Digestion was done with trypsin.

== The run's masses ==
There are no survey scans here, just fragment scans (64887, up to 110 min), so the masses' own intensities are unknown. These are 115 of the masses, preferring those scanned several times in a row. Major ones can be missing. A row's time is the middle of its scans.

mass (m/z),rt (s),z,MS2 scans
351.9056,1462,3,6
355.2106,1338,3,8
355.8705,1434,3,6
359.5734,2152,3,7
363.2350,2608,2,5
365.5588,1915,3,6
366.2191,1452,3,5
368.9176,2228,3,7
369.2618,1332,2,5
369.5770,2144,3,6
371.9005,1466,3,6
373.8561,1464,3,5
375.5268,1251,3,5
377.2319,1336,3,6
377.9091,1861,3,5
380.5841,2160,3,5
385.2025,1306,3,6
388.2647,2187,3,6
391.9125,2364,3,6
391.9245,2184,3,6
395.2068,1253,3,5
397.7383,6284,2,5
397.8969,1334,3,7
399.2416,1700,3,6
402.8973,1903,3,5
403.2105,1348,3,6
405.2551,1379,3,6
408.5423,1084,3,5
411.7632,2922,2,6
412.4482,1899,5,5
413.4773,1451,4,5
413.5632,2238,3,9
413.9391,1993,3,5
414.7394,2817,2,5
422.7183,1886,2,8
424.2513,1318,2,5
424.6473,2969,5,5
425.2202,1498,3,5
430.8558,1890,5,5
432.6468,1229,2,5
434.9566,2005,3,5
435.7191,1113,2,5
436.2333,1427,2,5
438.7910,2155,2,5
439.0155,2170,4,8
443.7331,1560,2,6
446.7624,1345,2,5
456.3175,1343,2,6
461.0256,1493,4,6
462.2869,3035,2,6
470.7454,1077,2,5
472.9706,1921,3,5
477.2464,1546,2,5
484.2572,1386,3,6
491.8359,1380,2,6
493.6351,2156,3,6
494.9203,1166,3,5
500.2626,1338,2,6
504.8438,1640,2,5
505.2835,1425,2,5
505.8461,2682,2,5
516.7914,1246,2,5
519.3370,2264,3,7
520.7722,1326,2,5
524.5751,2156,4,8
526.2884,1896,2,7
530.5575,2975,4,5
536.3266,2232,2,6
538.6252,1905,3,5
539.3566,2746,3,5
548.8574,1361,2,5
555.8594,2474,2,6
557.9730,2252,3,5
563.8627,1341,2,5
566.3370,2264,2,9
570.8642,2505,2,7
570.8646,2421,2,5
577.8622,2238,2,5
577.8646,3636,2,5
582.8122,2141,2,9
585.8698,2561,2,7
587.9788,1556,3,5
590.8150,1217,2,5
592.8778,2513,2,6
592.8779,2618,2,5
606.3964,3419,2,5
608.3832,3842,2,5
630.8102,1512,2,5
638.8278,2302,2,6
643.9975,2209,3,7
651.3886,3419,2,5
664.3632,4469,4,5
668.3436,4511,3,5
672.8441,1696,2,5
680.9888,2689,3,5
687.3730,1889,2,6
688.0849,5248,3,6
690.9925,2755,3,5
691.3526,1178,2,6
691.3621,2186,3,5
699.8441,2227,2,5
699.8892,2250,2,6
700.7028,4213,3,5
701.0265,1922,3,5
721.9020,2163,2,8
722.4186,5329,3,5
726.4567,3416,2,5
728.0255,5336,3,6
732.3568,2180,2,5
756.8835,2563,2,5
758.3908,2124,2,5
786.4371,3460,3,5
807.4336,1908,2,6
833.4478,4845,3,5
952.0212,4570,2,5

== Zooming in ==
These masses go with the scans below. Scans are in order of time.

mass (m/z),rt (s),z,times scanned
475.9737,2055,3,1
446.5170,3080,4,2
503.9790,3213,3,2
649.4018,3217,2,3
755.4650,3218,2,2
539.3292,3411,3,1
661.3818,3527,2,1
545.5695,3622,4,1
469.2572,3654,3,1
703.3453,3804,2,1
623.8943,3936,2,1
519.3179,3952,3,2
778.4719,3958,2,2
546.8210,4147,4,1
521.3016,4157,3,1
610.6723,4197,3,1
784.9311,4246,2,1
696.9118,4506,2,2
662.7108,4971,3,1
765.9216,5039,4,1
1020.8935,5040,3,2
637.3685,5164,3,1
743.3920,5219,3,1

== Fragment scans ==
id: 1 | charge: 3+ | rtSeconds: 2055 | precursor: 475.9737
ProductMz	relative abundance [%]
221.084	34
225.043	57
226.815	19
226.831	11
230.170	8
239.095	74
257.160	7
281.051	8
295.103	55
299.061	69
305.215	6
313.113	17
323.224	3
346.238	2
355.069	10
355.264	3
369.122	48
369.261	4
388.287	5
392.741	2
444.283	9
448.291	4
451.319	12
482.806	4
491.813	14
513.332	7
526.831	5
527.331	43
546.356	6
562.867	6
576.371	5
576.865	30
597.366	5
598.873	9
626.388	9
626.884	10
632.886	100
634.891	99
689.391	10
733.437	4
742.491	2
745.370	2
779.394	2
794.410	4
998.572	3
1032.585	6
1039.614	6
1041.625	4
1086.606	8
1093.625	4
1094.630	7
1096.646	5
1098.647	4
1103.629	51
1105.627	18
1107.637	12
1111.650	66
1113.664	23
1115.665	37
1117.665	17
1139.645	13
First choice: (+304.21)-K(+304.21)TGSAVVR (90%)
Ions assigned: {"y2-NH3": 257.16, "cleaved tag": 305.22, "b1^2": 369.26, "b3^2": 448.29, "b4-H2O^2": 482.81, "b4^2": 491.81, "b5^2": 527.33, "b6^2": 576.87, "b7^2": 626.39, "b7^2 13C": 626.88, "y7": 689.39}

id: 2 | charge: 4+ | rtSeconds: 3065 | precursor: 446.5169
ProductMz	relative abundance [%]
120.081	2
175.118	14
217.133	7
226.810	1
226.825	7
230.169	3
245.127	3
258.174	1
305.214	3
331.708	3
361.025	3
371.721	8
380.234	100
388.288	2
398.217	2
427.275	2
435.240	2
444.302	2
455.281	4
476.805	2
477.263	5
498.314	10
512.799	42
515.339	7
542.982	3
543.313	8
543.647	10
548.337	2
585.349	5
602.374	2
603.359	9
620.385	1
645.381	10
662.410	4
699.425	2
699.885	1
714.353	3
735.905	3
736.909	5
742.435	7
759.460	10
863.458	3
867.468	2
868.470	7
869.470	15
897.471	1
First choice: (+304.21)-GDK(+304.21)DPFALRR (99%)
Ions assigned: {"F immonium": 120.08, "y1": 175.12, "int. PF-CO": 217.13, "int. PF": 245.13, "y4^2": 258.17, "cleaved tag": 305.21, "y5^2": 331.71, "y6-NH3^2": 371.72, "y6^2": 380.23, "y3-NH3": 427.28, "y3": 444.30, "b3^2": 455.28, "b2": 477.26, "y4-NH3": 498.31, "b4^2": 512.80, "y4": 515.34, "int. DK(+304.21)": 548.34, "int. PFALR": 585.35, "y5-NH3": 645.38, "y5": 662.41, "y6-NH3": 742.44, "y6": 759.46}

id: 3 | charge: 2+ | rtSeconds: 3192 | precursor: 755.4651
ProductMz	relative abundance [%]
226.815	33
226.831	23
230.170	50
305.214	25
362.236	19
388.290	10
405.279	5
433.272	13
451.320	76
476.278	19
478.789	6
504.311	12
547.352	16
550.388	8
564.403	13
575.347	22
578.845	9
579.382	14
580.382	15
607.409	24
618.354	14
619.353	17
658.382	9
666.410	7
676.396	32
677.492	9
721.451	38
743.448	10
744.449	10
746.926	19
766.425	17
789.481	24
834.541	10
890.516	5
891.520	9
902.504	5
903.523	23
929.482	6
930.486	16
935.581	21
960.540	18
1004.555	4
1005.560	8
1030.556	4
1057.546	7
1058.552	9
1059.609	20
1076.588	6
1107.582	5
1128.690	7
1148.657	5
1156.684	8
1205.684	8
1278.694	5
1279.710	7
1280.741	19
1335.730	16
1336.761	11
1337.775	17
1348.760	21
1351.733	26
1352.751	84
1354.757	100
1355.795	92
First choice: (+304.21)-GNVTINGVK(+304.21) (99%)
Ions assigned: {"cleaved tag": 305.21, "b1": 362.24, "y1": 451.32, "b2": 476.28, "a3": 547.35, "y2": 550.39, "b3": 575.35, "y3": 607.41, "b4-H2O": 658.38, "b4": 676.40, "y4": 721.45, "b5": 789.48, "y5": 834.54, "b6": 903.52, "y6": 935.58, "b7": 960.54, "b8": 1059.61}

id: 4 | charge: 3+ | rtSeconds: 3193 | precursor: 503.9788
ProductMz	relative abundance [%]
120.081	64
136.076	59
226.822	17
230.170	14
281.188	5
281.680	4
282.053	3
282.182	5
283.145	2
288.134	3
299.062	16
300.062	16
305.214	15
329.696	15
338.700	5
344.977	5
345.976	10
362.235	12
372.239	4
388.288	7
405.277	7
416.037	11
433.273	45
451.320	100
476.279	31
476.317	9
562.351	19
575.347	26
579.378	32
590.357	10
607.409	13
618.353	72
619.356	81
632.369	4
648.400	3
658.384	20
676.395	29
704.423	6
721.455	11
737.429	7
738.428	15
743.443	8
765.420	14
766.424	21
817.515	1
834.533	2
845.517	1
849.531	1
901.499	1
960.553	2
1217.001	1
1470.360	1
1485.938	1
The same neutral mass as scan 3, at another charge and at about the same time. Shared peaks include that scan's b1, b2, b3, b4, y1, y3, y4 and y5.
First choice: (+304.21)-GNVTINGVK(+304.21) (99%)
Ions assigned: {"cleaved tag": 305.21, "b1": 362.24, "y1": 451.32, "b2": 476.28, "b3": 575.35, "y3": 607.41, "a4": 648.40, "b4-H2O": 658.38, "b4": 676.40, "y4-NH3": 704.42, "y4": 721.46, "y5-NH3": 817.52, "y5": 834.53}

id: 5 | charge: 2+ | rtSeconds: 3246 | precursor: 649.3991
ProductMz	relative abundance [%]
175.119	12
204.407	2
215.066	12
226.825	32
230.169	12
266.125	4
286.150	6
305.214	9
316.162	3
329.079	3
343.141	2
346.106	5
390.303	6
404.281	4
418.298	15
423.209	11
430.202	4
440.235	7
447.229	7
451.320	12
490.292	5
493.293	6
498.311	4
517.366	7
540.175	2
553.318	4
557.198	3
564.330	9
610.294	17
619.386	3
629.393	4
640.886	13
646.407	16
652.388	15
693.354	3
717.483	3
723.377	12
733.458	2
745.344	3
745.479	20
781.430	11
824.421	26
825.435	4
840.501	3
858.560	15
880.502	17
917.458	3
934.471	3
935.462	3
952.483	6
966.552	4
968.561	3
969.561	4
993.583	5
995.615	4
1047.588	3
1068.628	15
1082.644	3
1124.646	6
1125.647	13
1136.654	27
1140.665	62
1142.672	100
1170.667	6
First choice: (+304.21)-LVEVIHQR (99%)
Ions assigned: {"y1": 175.12, "y2-NH3": 286.15, "cleaved tag": 305.21, "a1": 390.30, "b1": 418.30, "y3-NH3": 423.21, "y3": 440.24, "b6^2": 498.31, "b2": 517.37, "y4": 553.32, "precursor-NH3^2": 640.89, "b3": 646.41, "y5": 652.39, "a4": 717.48, "b4": 745.48, "y6": 781.43, "b5": 858.56, "y7": 880.50, "b6": 995.62}

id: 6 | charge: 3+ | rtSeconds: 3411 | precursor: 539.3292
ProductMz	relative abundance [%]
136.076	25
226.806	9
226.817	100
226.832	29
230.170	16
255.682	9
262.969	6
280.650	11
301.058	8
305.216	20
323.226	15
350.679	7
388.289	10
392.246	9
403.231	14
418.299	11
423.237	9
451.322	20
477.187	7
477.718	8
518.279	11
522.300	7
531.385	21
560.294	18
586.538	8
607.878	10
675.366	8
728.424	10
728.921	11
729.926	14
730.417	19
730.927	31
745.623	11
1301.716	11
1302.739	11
First choice: no reliable match

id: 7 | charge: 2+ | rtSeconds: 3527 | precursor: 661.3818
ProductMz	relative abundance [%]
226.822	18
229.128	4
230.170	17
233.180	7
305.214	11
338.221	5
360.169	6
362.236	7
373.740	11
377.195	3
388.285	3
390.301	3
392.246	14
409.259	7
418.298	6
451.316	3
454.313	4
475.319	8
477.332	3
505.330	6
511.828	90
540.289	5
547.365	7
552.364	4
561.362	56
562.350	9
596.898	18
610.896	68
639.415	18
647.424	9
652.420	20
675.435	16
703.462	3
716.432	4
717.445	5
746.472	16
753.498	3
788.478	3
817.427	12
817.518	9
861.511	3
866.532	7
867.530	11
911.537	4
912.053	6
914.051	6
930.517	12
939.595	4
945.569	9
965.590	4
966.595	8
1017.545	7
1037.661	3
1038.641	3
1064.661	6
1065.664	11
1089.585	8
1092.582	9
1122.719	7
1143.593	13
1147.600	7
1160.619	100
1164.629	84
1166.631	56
First choice: (+304.21)-SIGLAAQMAR (90%)
Ions assigned: {"y2-NH3": 229.13, "cleaved tag": 305.21, "y3-NH3": 360.17, "y3": 377.20, "b1": 392.25, "a2": 477.33, "b2": 505.33, "b3": 562.35, "b4": 675.44, "b5": 746.47, "y8": 817.43, "b6": 817.52, "y9": 930.52, "b7": 945.57}

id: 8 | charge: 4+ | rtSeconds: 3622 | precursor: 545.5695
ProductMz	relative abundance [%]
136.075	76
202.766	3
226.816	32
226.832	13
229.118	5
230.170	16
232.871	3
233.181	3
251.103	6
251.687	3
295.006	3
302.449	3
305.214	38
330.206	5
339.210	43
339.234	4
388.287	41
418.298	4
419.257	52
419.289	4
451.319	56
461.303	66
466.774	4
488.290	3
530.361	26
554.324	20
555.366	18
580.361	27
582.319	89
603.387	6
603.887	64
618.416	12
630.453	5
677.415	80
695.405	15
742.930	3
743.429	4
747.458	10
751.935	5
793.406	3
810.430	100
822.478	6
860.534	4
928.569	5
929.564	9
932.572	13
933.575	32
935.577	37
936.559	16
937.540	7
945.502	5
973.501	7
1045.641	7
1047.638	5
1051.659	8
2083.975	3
First choice: (+304.21)-NYLDYPK(+304.21)PEK(+304.21) (99%)
Ions assigned: {"Y immonium": 136.08, "int. LD": 229.12, "cleaved tag": 305.21, "y3-H2O^2": 330.21, "y3^2": 339.21, "b1": 419.26, "y1": 451.32, "int. PK(+304.21)": 530.36, "a2": 554.32, "y4^2": 555.37, "y2": 580.36, "b2": 582.32, "y5^2": 603.89, "y3": 677.42, "b3": 695.41, "y7^2": 742.93, "y7^2 13C": 743.43, "b7^2": 751.94, "b4-NH3": 793.41, "b4": 810.43, "a5": 945.50, "b5": 973.50}

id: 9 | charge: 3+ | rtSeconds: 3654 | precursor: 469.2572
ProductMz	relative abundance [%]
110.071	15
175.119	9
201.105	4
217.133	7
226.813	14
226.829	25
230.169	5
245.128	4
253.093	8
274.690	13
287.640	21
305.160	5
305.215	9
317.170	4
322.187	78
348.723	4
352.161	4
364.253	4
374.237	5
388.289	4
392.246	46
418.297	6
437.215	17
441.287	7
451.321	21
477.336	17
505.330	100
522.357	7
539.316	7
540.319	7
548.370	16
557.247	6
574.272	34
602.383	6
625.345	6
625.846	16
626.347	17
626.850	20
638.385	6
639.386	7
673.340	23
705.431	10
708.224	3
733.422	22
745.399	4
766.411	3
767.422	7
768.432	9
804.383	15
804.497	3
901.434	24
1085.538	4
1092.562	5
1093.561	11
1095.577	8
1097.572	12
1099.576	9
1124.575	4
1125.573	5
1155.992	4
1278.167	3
First choice: (+304.21)-SLPMVHDFR (99%)
Ions assigned: {"H immonium": 110.07, "y1": 175.12, "int. HD": 253.09, "y4^2": 287.64, "y2-NH3": 305.16, "cleaved tag": 305.22, "y2": 322.19, "int. VHD": 352.16, "a1": 364.25, "b1": 392.25, "y3": 437.22, "a2": 477.34, "b2": 505.33, "y4-NH3": 557.25, "y4": 574.27, "b3": 602.38, "y5": 673.34, "a4": 705.43, "b4": 733.42, "y6": 804.38, "y7": 901.43}

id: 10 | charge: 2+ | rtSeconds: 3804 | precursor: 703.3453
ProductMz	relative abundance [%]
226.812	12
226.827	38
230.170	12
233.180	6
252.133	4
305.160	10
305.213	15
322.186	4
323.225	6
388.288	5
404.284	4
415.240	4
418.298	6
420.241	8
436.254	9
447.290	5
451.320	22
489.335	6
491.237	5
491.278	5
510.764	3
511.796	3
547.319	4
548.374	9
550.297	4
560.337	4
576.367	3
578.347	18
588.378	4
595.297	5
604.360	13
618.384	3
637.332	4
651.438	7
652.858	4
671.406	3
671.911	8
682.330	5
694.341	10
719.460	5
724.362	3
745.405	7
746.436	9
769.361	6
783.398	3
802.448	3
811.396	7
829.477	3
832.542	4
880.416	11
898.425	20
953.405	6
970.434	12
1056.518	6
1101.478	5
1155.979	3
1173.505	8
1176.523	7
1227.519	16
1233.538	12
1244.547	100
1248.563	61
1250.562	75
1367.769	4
First choice: (+304.21)-MNSSSSWFR (99%)
Ions assigned: {"y2-NH3": 305.16, "cleaved tag": 305.21, "y2": 322.19, "b1": 436.25, "y3-NH3": 491.24, "b2": 550.30, "y4": 595.30, "b3": 637.33, "y5": 682.33, "precursor-H2O^2": 694.34, "b4": 724.36, "y6": 769.36, "a5": 783.40, "b5": 811.40, "b6-H2O": 880.42, "b6": 898.43, "y8-NH3": 953.41, "y8": 970.43}

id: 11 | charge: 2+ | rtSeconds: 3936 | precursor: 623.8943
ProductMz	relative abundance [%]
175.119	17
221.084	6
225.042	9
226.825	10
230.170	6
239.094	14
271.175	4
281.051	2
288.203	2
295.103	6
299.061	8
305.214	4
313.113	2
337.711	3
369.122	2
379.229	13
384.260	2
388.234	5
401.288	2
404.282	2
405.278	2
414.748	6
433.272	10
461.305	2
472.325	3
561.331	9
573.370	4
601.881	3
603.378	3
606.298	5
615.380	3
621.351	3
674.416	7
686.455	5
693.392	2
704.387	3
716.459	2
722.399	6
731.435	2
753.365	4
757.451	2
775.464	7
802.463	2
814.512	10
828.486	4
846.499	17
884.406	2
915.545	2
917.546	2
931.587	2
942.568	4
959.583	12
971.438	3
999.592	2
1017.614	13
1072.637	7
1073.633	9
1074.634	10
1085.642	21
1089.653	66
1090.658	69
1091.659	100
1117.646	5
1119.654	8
First choice: (+304.21)-QQLTALIR (99%)
Ions assigned: {"y1": 175.12, "y2-NH3": 271.18, "y2": 288.20, "cleaved tag": 305.21, "y3-NH3": 384.26, "y3": 401.29, "a1": 405.28, "b1": 433.27, "y4": 472.33, "b2": 561.33, "y5": 573.37, "precursor-NH3^2": 615.38, "b3": 674.42, "y6": 686.46, "b4-H2O": 757.45, "b4": 775.46, "y7": 814.51, "b5-H2O": 828.49, "b5": 846.50, "a6": 931.59, "b6": 959.58}

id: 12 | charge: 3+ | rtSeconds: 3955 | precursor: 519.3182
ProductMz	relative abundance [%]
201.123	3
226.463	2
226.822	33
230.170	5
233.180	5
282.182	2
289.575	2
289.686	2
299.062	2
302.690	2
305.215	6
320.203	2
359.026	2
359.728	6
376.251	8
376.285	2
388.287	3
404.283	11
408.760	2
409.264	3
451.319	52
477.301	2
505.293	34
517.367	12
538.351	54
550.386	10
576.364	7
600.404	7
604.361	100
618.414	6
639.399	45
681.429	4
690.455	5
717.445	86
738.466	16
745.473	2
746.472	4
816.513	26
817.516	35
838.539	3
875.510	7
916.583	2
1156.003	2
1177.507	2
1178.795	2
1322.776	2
First choice: (+304.21)-VLTQEMVK(+304.21) (99%)
Ions assigned: {"cleaved tag": 305.22, "a1": 376.29, "b1": 404.28, "y1": 451.32, "b2": 517.37, "y2": 550.39, "b3-H2O": 600.40, "b3": 618.41, "y3": 681.43, "b4": 746.47, "b5": 875.51}
Likely interfering peptide: (+304.21)-AEVLVVTSK(+304.21) [z=3] - b2 505.29, y2 538.35, b3 604.36, y3 639.40, b4 717.45, y4 738.47, b5 816.51

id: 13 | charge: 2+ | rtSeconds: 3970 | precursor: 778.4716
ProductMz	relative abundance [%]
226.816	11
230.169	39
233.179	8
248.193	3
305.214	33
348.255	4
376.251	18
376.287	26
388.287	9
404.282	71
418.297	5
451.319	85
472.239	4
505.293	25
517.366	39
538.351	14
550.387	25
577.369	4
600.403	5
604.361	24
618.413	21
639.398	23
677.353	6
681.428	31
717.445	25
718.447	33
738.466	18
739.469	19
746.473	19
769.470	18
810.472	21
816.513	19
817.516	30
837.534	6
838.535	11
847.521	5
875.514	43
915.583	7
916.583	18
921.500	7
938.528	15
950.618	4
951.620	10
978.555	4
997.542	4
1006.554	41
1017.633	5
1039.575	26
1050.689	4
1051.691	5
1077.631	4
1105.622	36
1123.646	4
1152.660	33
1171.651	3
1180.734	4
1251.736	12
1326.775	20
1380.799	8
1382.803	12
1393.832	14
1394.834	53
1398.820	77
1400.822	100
Same neutral mass as scan 12, in a different charge state and at about the same time. The peaks in common include that scan's b1, b2, b3, b4, b5, y1, y2 and y3.
First choice: (+304.21)-VLTQEMVK(+304.21) (99%)
Ions assigned: {"cleaved tag": 305.21, "a1": 376.29, "b1": 404.28, "y1": 451.32, "int. LTQE": 472.24, "b2": 517.37, "y2": 550.39, "b3-H2O": 600.40, "b3": 618.41, "y3": 681.43, "b4": 746.47, "precursor-H2O^2": 769.47, "y4": 810.47, "a5": 847.52, "b5": 875.51, "y5-NH3": 921.50, "y5": 938.53, "a6": 978.56, "b6": 1006.55, "y6": 1039.58, "a7": 1077.63, "b7": 1105.62, "y7": 1152.66}
Likely interfering peptide: (+304.21)-AEVLVVTSK(+304.21) [z=2] - b2 505.29, y2 538.35, b3 604.36, y3 639.40, b4 717.45, y4 738.47, b5 816.51, y5 837.53, b6 915.58, y6 950.62

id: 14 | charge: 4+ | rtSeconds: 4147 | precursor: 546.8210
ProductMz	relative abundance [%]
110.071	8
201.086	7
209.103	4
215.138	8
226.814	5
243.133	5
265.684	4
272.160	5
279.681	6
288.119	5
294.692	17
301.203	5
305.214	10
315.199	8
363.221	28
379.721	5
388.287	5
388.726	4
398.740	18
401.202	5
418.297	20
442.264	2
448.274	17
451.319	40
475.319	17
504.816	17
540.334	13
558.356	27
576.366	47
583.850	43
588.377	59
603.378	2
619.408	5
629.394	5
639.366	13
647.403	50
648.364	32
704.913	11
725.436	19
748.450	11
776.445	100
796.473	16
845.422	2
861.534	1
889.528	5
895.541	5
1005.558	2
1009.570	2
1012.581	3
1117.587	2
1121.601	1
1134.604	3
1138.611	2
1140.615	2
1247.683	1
First choice: (+304.21)-LGTAEIESALVAHHK(+304.21) (99%)
Ions assigned: {"H immonium": 110.07, "int. AE": 201.09, "int. AH": 209.10, "int. EI-CO": 215.14, "int. EI": 243.13, "int. SAL": 272.16, "int. ESA": 288.12, "y2^2": 294.69, "cleaved tag": 305.21, "y3^2": 363.22, "y4^2": 398.74, "int. IESA": 401.20, "b1": 418.30, "y5^2": 448.27, "y1": 451.32, "b2": 475.32, "y6^2": 504.82, "y7^2": 540.33, "b3-H2O": 558.36, "b3": 576.37, "y8^2": 583.85, "y2": 588.38, "a4": 619.41, "b4-H2O": 629.39, "y9-H2O^2": 639.37, "b4": 647.40, "y10^2": 704.91, "y3": 725.44, "a5": 748.45, "b5": 776.45, "y4": 796.47, "a6": 861.53, "b6": 889.53, "y5": 895.54}

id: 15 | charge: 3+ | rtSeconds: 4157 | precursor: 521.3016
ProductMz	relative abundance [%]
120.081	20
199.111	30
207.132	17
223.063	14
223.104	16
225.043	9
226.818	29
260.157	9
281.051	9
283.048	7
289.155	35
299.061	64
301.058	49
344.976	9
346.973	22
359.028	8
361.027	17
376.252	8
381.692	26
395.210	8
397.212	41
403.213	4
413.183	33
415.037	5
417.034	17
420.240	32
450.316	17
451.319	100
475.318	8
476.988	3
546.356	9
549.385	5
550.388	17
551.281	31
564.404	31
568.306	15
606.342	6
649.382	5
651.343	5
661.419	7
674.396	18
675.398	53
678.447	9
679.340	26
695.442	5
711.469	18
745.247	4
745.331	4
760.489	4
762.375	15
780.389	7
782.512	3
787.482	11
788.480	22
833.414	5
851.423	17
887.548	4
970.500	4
First choice: (+304.21)-DMQTAFLK(+304.21) (99%)
Ions assigned: {"F immonium": 120.08, "b1": 420.24, "y1": 451.32, "b2": 551.28, "y2": 564.40, "a3": 651.34, "b3": 679.34, "y3": 711.47, "b4-H2O": 762.38, "b4": 780.39, "y4": 782.51, "b5-H2O": 833.41, "b5": 851.42}

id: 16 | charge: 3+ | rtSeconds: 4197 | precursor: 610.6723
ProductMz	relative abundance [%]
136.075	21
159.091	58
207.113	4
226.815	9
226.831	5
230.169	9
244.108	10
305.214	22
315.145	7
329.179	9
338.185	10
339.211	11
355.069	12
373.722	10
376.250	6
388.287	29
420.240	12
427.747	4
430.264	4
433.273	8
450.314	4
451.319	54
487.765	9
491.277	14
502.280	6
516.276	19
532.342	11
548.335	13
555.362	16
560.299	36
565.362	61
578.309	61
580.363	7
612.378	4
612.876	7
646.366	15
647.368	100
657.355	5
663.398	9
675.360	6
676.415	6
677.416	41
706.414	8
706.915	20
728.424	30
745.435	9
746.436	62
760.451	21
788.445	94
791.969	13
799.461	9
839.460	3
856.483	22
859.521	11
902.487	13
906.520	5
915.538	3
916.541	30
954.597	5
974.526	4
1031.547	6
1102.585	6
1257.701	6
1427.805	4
First choice: (+304.21)-DASPLWGAYNK(+304.21) (99%)
Ions assigned: {"Y immonium": 136.08, "W immonium": 159.09, "int. WG": 244.11, "cleaved tag": 305.21, "int. WGA": 315.15, "b1": 420.24, "y1": 451.32, "b2": 491.28, "y2-NH3": 548.34, "b3-H2O": 560.30, "y2": 565.36, "b3": 578.31, "b4-H2O": 657.36, "b4": 675.36, "y3": 728.42, "a5": 760.45, "b5": 788.45, "y4": 799.46, "y5-NH3": 839.46, "y5": 856.48, "b6": 974.53, "b7": 1031.55, "b8": 1102.59}
Likely interfering peptide: (+304.21)-AGVDVLGISTDK(+304.21)PEK(+304.21) [z=4] - b2 433.27, b3 532.34, y2 580.36, b4 647.37, y3 677.42, b5 746.44, b6 859.52, b7 916.54

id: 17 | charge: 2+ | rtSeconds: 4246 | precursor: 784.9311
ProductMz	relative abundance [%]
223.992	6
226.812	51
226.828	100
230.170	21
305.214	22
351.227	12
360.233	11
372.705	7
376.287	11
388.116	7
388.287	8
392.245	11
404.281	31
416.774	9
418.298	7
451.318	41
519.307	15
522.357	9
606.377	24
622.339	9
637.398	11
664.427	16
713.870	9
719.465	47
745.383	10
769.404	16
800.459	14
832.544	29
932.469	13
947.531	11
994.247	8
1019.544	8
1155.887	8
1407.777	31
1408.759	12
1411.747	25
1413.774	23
First choice: (+304.21)-SETFYWK(+304.21) (99%)
Ions assigned: {"cleaved tag": 305.21, "b1": 392.25, "y1": 451.32, "b3": 622.34, "y2": 637.40, "b4": 769.40, "y3": 800.46, "b5": 932.47, "y4": 947.53}

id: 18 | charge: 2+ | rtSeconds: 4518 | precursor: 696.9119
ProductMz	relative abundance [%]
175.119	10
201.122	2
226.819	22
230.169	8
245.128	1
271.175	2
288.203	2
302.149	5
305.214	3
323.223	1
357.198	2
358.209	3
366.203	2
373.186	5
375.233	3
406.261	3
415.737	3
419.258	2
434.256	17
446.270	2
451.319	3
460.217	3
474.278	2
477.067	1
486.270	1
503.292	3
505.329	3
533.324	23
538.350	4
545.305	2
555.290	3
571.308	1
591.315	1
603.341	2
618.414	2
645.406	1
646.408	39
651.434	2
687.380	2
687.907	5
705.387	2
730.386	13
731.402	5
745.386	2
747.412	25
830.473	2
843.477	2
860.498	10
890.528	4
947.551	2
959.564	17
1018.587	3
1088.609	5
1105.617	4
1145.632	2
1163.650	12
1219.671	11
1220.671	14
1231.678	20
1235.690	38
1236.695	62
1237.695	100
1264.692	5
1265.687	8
First choice: (+304.21)-EVIPFGASLR (99%)
Ions assigned: {"y1": 175.12, "y2-NH3": 271.18, "y2": 288.20, "int. PFG": 302.15, "cleaved tag": 305.21, "y3-NH3": 358.21, "int. PFGA": 373.19, "y3": 375.23, "a1": 406.26, "b1": 434.26, "y4": 446.27, "int. PFGAS": 460.22, "y5-NH3": 486.27, "y5": 503.29, "a2": 505.33, "b2": 533.32, "a3": 618.41, "b3": 646.41, "precursor-H2O^2": 687.91, "y7-NH3": 730.39, "y7": 747.41, "y8-NH3": 843.48, "y8": 860.50, "b5": 890.53, "b6": 947.55, "y9": 959.56, "b7": 1018.59, "b8": 1105.62}
Likely interfering peptide: (+304.21)-NPSQVM(+15.99)LDSFISK(+304.21) [z=3] - y1 451.32, y2 538.35, b3 603.34, y3 651.43, b4 731.40, b5 830.47

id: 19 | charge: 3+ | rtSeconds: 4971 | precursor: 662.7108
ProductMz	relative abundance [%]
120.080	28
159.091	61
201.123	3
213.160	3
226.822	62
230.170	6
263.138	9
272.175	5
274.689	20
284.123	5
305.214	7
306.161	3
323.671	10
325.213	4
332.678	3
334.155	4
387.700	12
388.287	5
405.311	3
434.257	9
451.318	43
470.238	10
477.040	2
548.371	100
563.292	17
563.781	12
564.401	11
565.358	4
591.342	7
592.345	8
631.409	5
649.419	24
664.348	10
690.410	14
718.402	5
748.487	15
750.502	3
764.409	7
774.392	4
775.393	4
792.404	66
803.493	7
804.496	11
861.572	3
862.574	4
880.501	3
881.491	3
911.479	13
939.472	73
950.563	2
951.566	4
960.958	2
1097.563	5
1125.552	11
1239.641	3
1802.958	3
First choice: (+304.21)-EETQFWLVTPK(+304.21) (99%)
Ions assigned: {"F immonium": 120.08, "W immonium": 159.09, "int. VT": 201.12, "int. LV": 213.16, "y2^2": 274.69, "cleaved tag": 305.21, "int. FW-CO": 306.16, "y3^2": 325.21, "int. FW": 334.16, "b1": 434.26, "y1": 451.32, "y2": 548.37, "y3-H2O": 631.41, "y3": 649.42, "b3": 664.35, "y4": 748.49, "a4": 764.41, "b4-H2O": 774.39, "b4": 792.40, "y5": 861.57, "a5": 911.48, "b5": 939.47, "a6": 1097.56, "b6": 1125.55}
Likely interfering peptide: (+304.21)-QTGVIFPADSVK(+304.21)L [z=3] - y2 564.40, b3 591.34, b4 690.41, y4 750.50, b5 803.49, b6 950.56

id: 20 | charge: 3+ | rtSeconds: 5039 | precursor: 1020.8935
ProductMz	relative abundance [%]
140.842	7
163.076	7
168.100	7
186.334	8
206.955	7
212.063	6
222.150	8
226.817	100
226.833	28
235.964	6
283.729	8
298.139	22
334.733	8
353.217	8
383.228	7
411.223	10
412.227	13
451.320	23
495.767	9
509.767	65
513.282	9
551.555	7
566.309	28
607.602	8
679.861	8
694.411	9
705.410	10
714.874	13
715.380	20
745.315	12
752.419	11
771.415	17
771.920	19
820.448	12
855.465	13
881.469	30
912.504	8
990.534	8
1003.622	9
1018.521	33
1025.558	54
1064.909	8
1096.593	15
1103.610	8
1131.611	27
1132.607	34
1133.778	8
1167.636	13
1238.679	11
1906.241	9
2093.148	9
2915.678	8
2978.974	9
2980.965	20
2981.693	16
First choice: (+304.21)-LNGYEHIPEALPALAAAPSFQDK(+304.21) (99%)
Ions assigned: {"int. PEA": 298.14, "int. ALPA": 353.22, "int. IPEA": 411.22, "y1": 451.32, "b6^2": 509.77, "y6^2": 513.28, "b7^2": 566.31, "y3": 694.41, "b10^2": 714.87, "b10^2 13C": 715.38, "b4": 752.42, "b11^2": 771.42, "b11^2 13C": 771.92, "b13^2": 855.47, "b5": 881.47, "a6": 990.53, "b6": 1018.52, "y6": 1025.56, "y7": 1096.59, "a7": 1103.61, "b7": 1131.61, "b7 13C": 1132.61, "y8": 1167.64, "y9": 1238.68}

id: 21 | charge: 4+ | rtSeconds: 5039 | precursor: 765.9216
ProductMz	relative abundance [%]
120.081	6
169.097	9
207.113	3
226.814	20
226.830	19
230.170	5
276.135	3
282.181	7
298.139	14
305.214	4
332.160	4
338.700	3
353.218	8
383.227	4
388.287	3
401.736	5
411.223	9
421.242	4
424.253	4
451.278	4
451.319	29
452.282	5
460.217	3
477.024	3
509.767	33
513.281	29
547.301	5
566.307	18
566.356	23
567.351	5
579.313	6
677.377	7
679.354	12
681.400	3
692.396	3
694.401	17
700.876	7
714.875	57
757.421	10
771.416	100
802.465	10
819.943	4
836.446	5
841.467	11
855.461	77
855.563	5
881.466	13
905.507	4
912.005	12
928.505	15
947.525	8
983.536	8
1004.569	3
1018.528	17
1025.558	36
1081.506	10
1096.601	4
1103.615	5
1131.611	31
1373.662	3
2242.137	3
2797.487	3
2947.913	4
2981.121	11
The same neutral mass as scan 20, in a different charge state and at about the same time. The peaks in common include scan 20's b10^2, b11^2, b13^2, y1, y3, y6, y6^2 and y7.
First choice: (+304.21)-LNGYEHIPEALPALAAAPSFQDK(+304.21) (99%)
Ions assigned: {"F immonium": 120.08, "int. PA": 169.10, "int. FQ": 276.14, "int. ALP": 282.18, "int. PEA": 298.14, "cleaved tag": 305.21, "int. PSF": 332.16, "y3-H2O^2": 338.70, "int. ALPA": 353.22, "int. IPEA": 411.22, "y4^2": 421.24, "int. PALAA": 424.25, "y1": 451.32, "int. PSFQ": 460.22, "b6^2": 509.77, "y6^2": 513.28, "b7^2": 566.31, "int. PEALPA": 579.31, "y3-NH3": 677.38, "b9^2": 679.35, "y3": 694.40, "b10^2": 714.88, "b11^2": 771.42, "b12^2": 819.94, "y4": 841.47, "b13^2": 855.46, "b5": 881.47, "b14^2": 912.01, "y5": 928.51, "b15^2": 947.53, "b6": 1018.53, "y6": 1025.56, "y7": 1096.60, "a7": 1103.62, "b7": 1131.61}

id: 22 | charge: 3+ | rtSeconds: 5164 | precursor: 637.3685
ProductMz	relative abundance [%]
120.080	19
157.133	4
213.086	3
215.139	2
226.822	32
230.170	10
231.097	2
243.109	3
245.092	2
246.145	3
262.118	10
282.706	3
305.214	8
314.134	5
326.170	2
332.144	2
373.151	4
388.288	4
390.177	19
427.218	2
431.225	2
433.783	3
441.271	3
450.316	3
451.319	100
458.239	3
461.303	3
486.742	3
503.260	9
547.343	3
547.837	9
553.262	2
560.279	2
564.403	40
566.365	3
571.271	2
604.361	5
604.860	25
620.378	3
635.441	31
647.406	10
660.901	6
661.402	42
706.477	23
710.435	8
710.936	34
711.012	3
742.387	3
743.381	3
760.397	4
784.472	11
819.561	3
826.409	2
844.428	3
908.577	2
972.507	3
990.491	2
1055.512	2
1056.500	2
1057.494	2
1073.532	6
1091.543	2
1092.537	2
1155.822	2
First choice: FNQIGSLTETLAAIK(+304.21) (99%)
Ions assigned: {"F immonium": 120.08, "int. TE-H2O": 213.09, "int. LT": 215.14, "int. TE": 231.10, "int. NQ": 243.11, "b2-NH3": 245.09, "b2": 262.12, "y2^2": 282.71, "cleaved tag": 305.21, "int. TET-H2O": 314.13, "int. TET": 332.14, "b3-NH3": 373.15, "b3": 390.18, "y1": 451.32, "b4": 503.26, "b5": 560.28, "y2": 564.40, "y3": 635.44, "y4": 706.48, "b7-H2O": 742.39, "b7": 760.40, "y5": 819.56, "b9": 990.49, "b10-H2O": 1073.53, "b10": 1091.54, "b10 13C": 1092.54}

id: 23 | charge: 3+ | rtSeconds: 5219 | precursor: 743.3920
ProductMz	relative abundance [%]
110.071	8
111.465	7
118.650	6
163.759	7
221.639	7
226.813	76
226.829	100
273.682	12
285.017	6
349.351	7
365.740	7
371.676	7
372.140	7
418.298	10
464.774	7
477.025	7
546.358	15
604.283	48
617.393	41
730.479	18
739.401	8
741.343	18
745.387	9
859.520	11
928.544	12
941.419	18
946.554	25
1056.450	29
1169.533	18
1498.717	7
First choice: (+304.21)-IQALESILDAEHPNW(+31.99)R (85%)
Ions assigned: {"H immonium": 110.07, "b1": 418.30, "b2": 546.36, "y4": 604.28, "b3": 617.39, "b4": 730.48, "y5": 741.34, "b5": 859.52, "b6-H2O": 928.54, "y7": 941.42, "b6": 946.55, "y8": 1056.45, "y9": 1169.53}

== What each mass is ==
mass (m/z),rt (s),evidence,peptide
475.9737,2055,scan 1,(+304.21)-K(+304.21)TGSAVVR
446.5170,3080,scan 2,(+304.21)-GDK(+304.21)DPFALRR
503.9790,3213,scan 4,(+304.21)-GNVTINGVK(+304.21)
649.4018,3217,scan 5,(+304.21)-LVEVIHQR
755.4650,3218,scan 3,(+304.21)-GNVTINGVK(+304.21)
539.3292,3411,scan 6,unknown
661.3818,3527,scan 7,(+304.21)-SIGLAAQMAR
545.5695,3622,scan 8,(+304.21)-NYLDYPK(+304.21)PEK(+304.21)
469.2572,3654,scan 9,(+304.21)-SLPMVHDFR
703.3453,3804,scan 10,(+304.21)-MNSSSSWFR
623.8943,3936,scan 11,(+304.21)-QQLTALIR
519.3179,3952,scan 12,(+304.21)-VLTQEMVK(+304.21)
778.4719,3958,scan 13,(+304.21)-VLTQEMVK(+304.21)
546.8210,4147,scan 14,(+304.21)-LGTAEIESALVAHHK(+304.21)
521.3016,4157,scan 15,(+304.21)-DMQTAFLK(+304.21)
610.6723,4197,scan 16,(+304.21)-DASPLWGAYNK(+304.21)
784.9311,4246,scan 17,(+304.21)-SETFYWK(+304.21)
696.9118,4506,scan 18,(+304.21)-EVIPFGASLR
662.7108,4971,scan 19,(+304.21)-EETQFWLVTPK(+304.21)
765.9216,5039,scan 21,(+304.21)-LNGYEHIPEALPALAAAPSFQDK(+304.21)
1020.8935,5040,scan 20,(+304.21)-LNGYEHIPEALPALAAAPSFQDK(+304.21)
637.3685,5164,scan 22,FNQIGSLTETLAAIK(+304.21)
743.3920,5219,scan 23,(+304.21)-IQALESILDAEHPNW(+31.99)R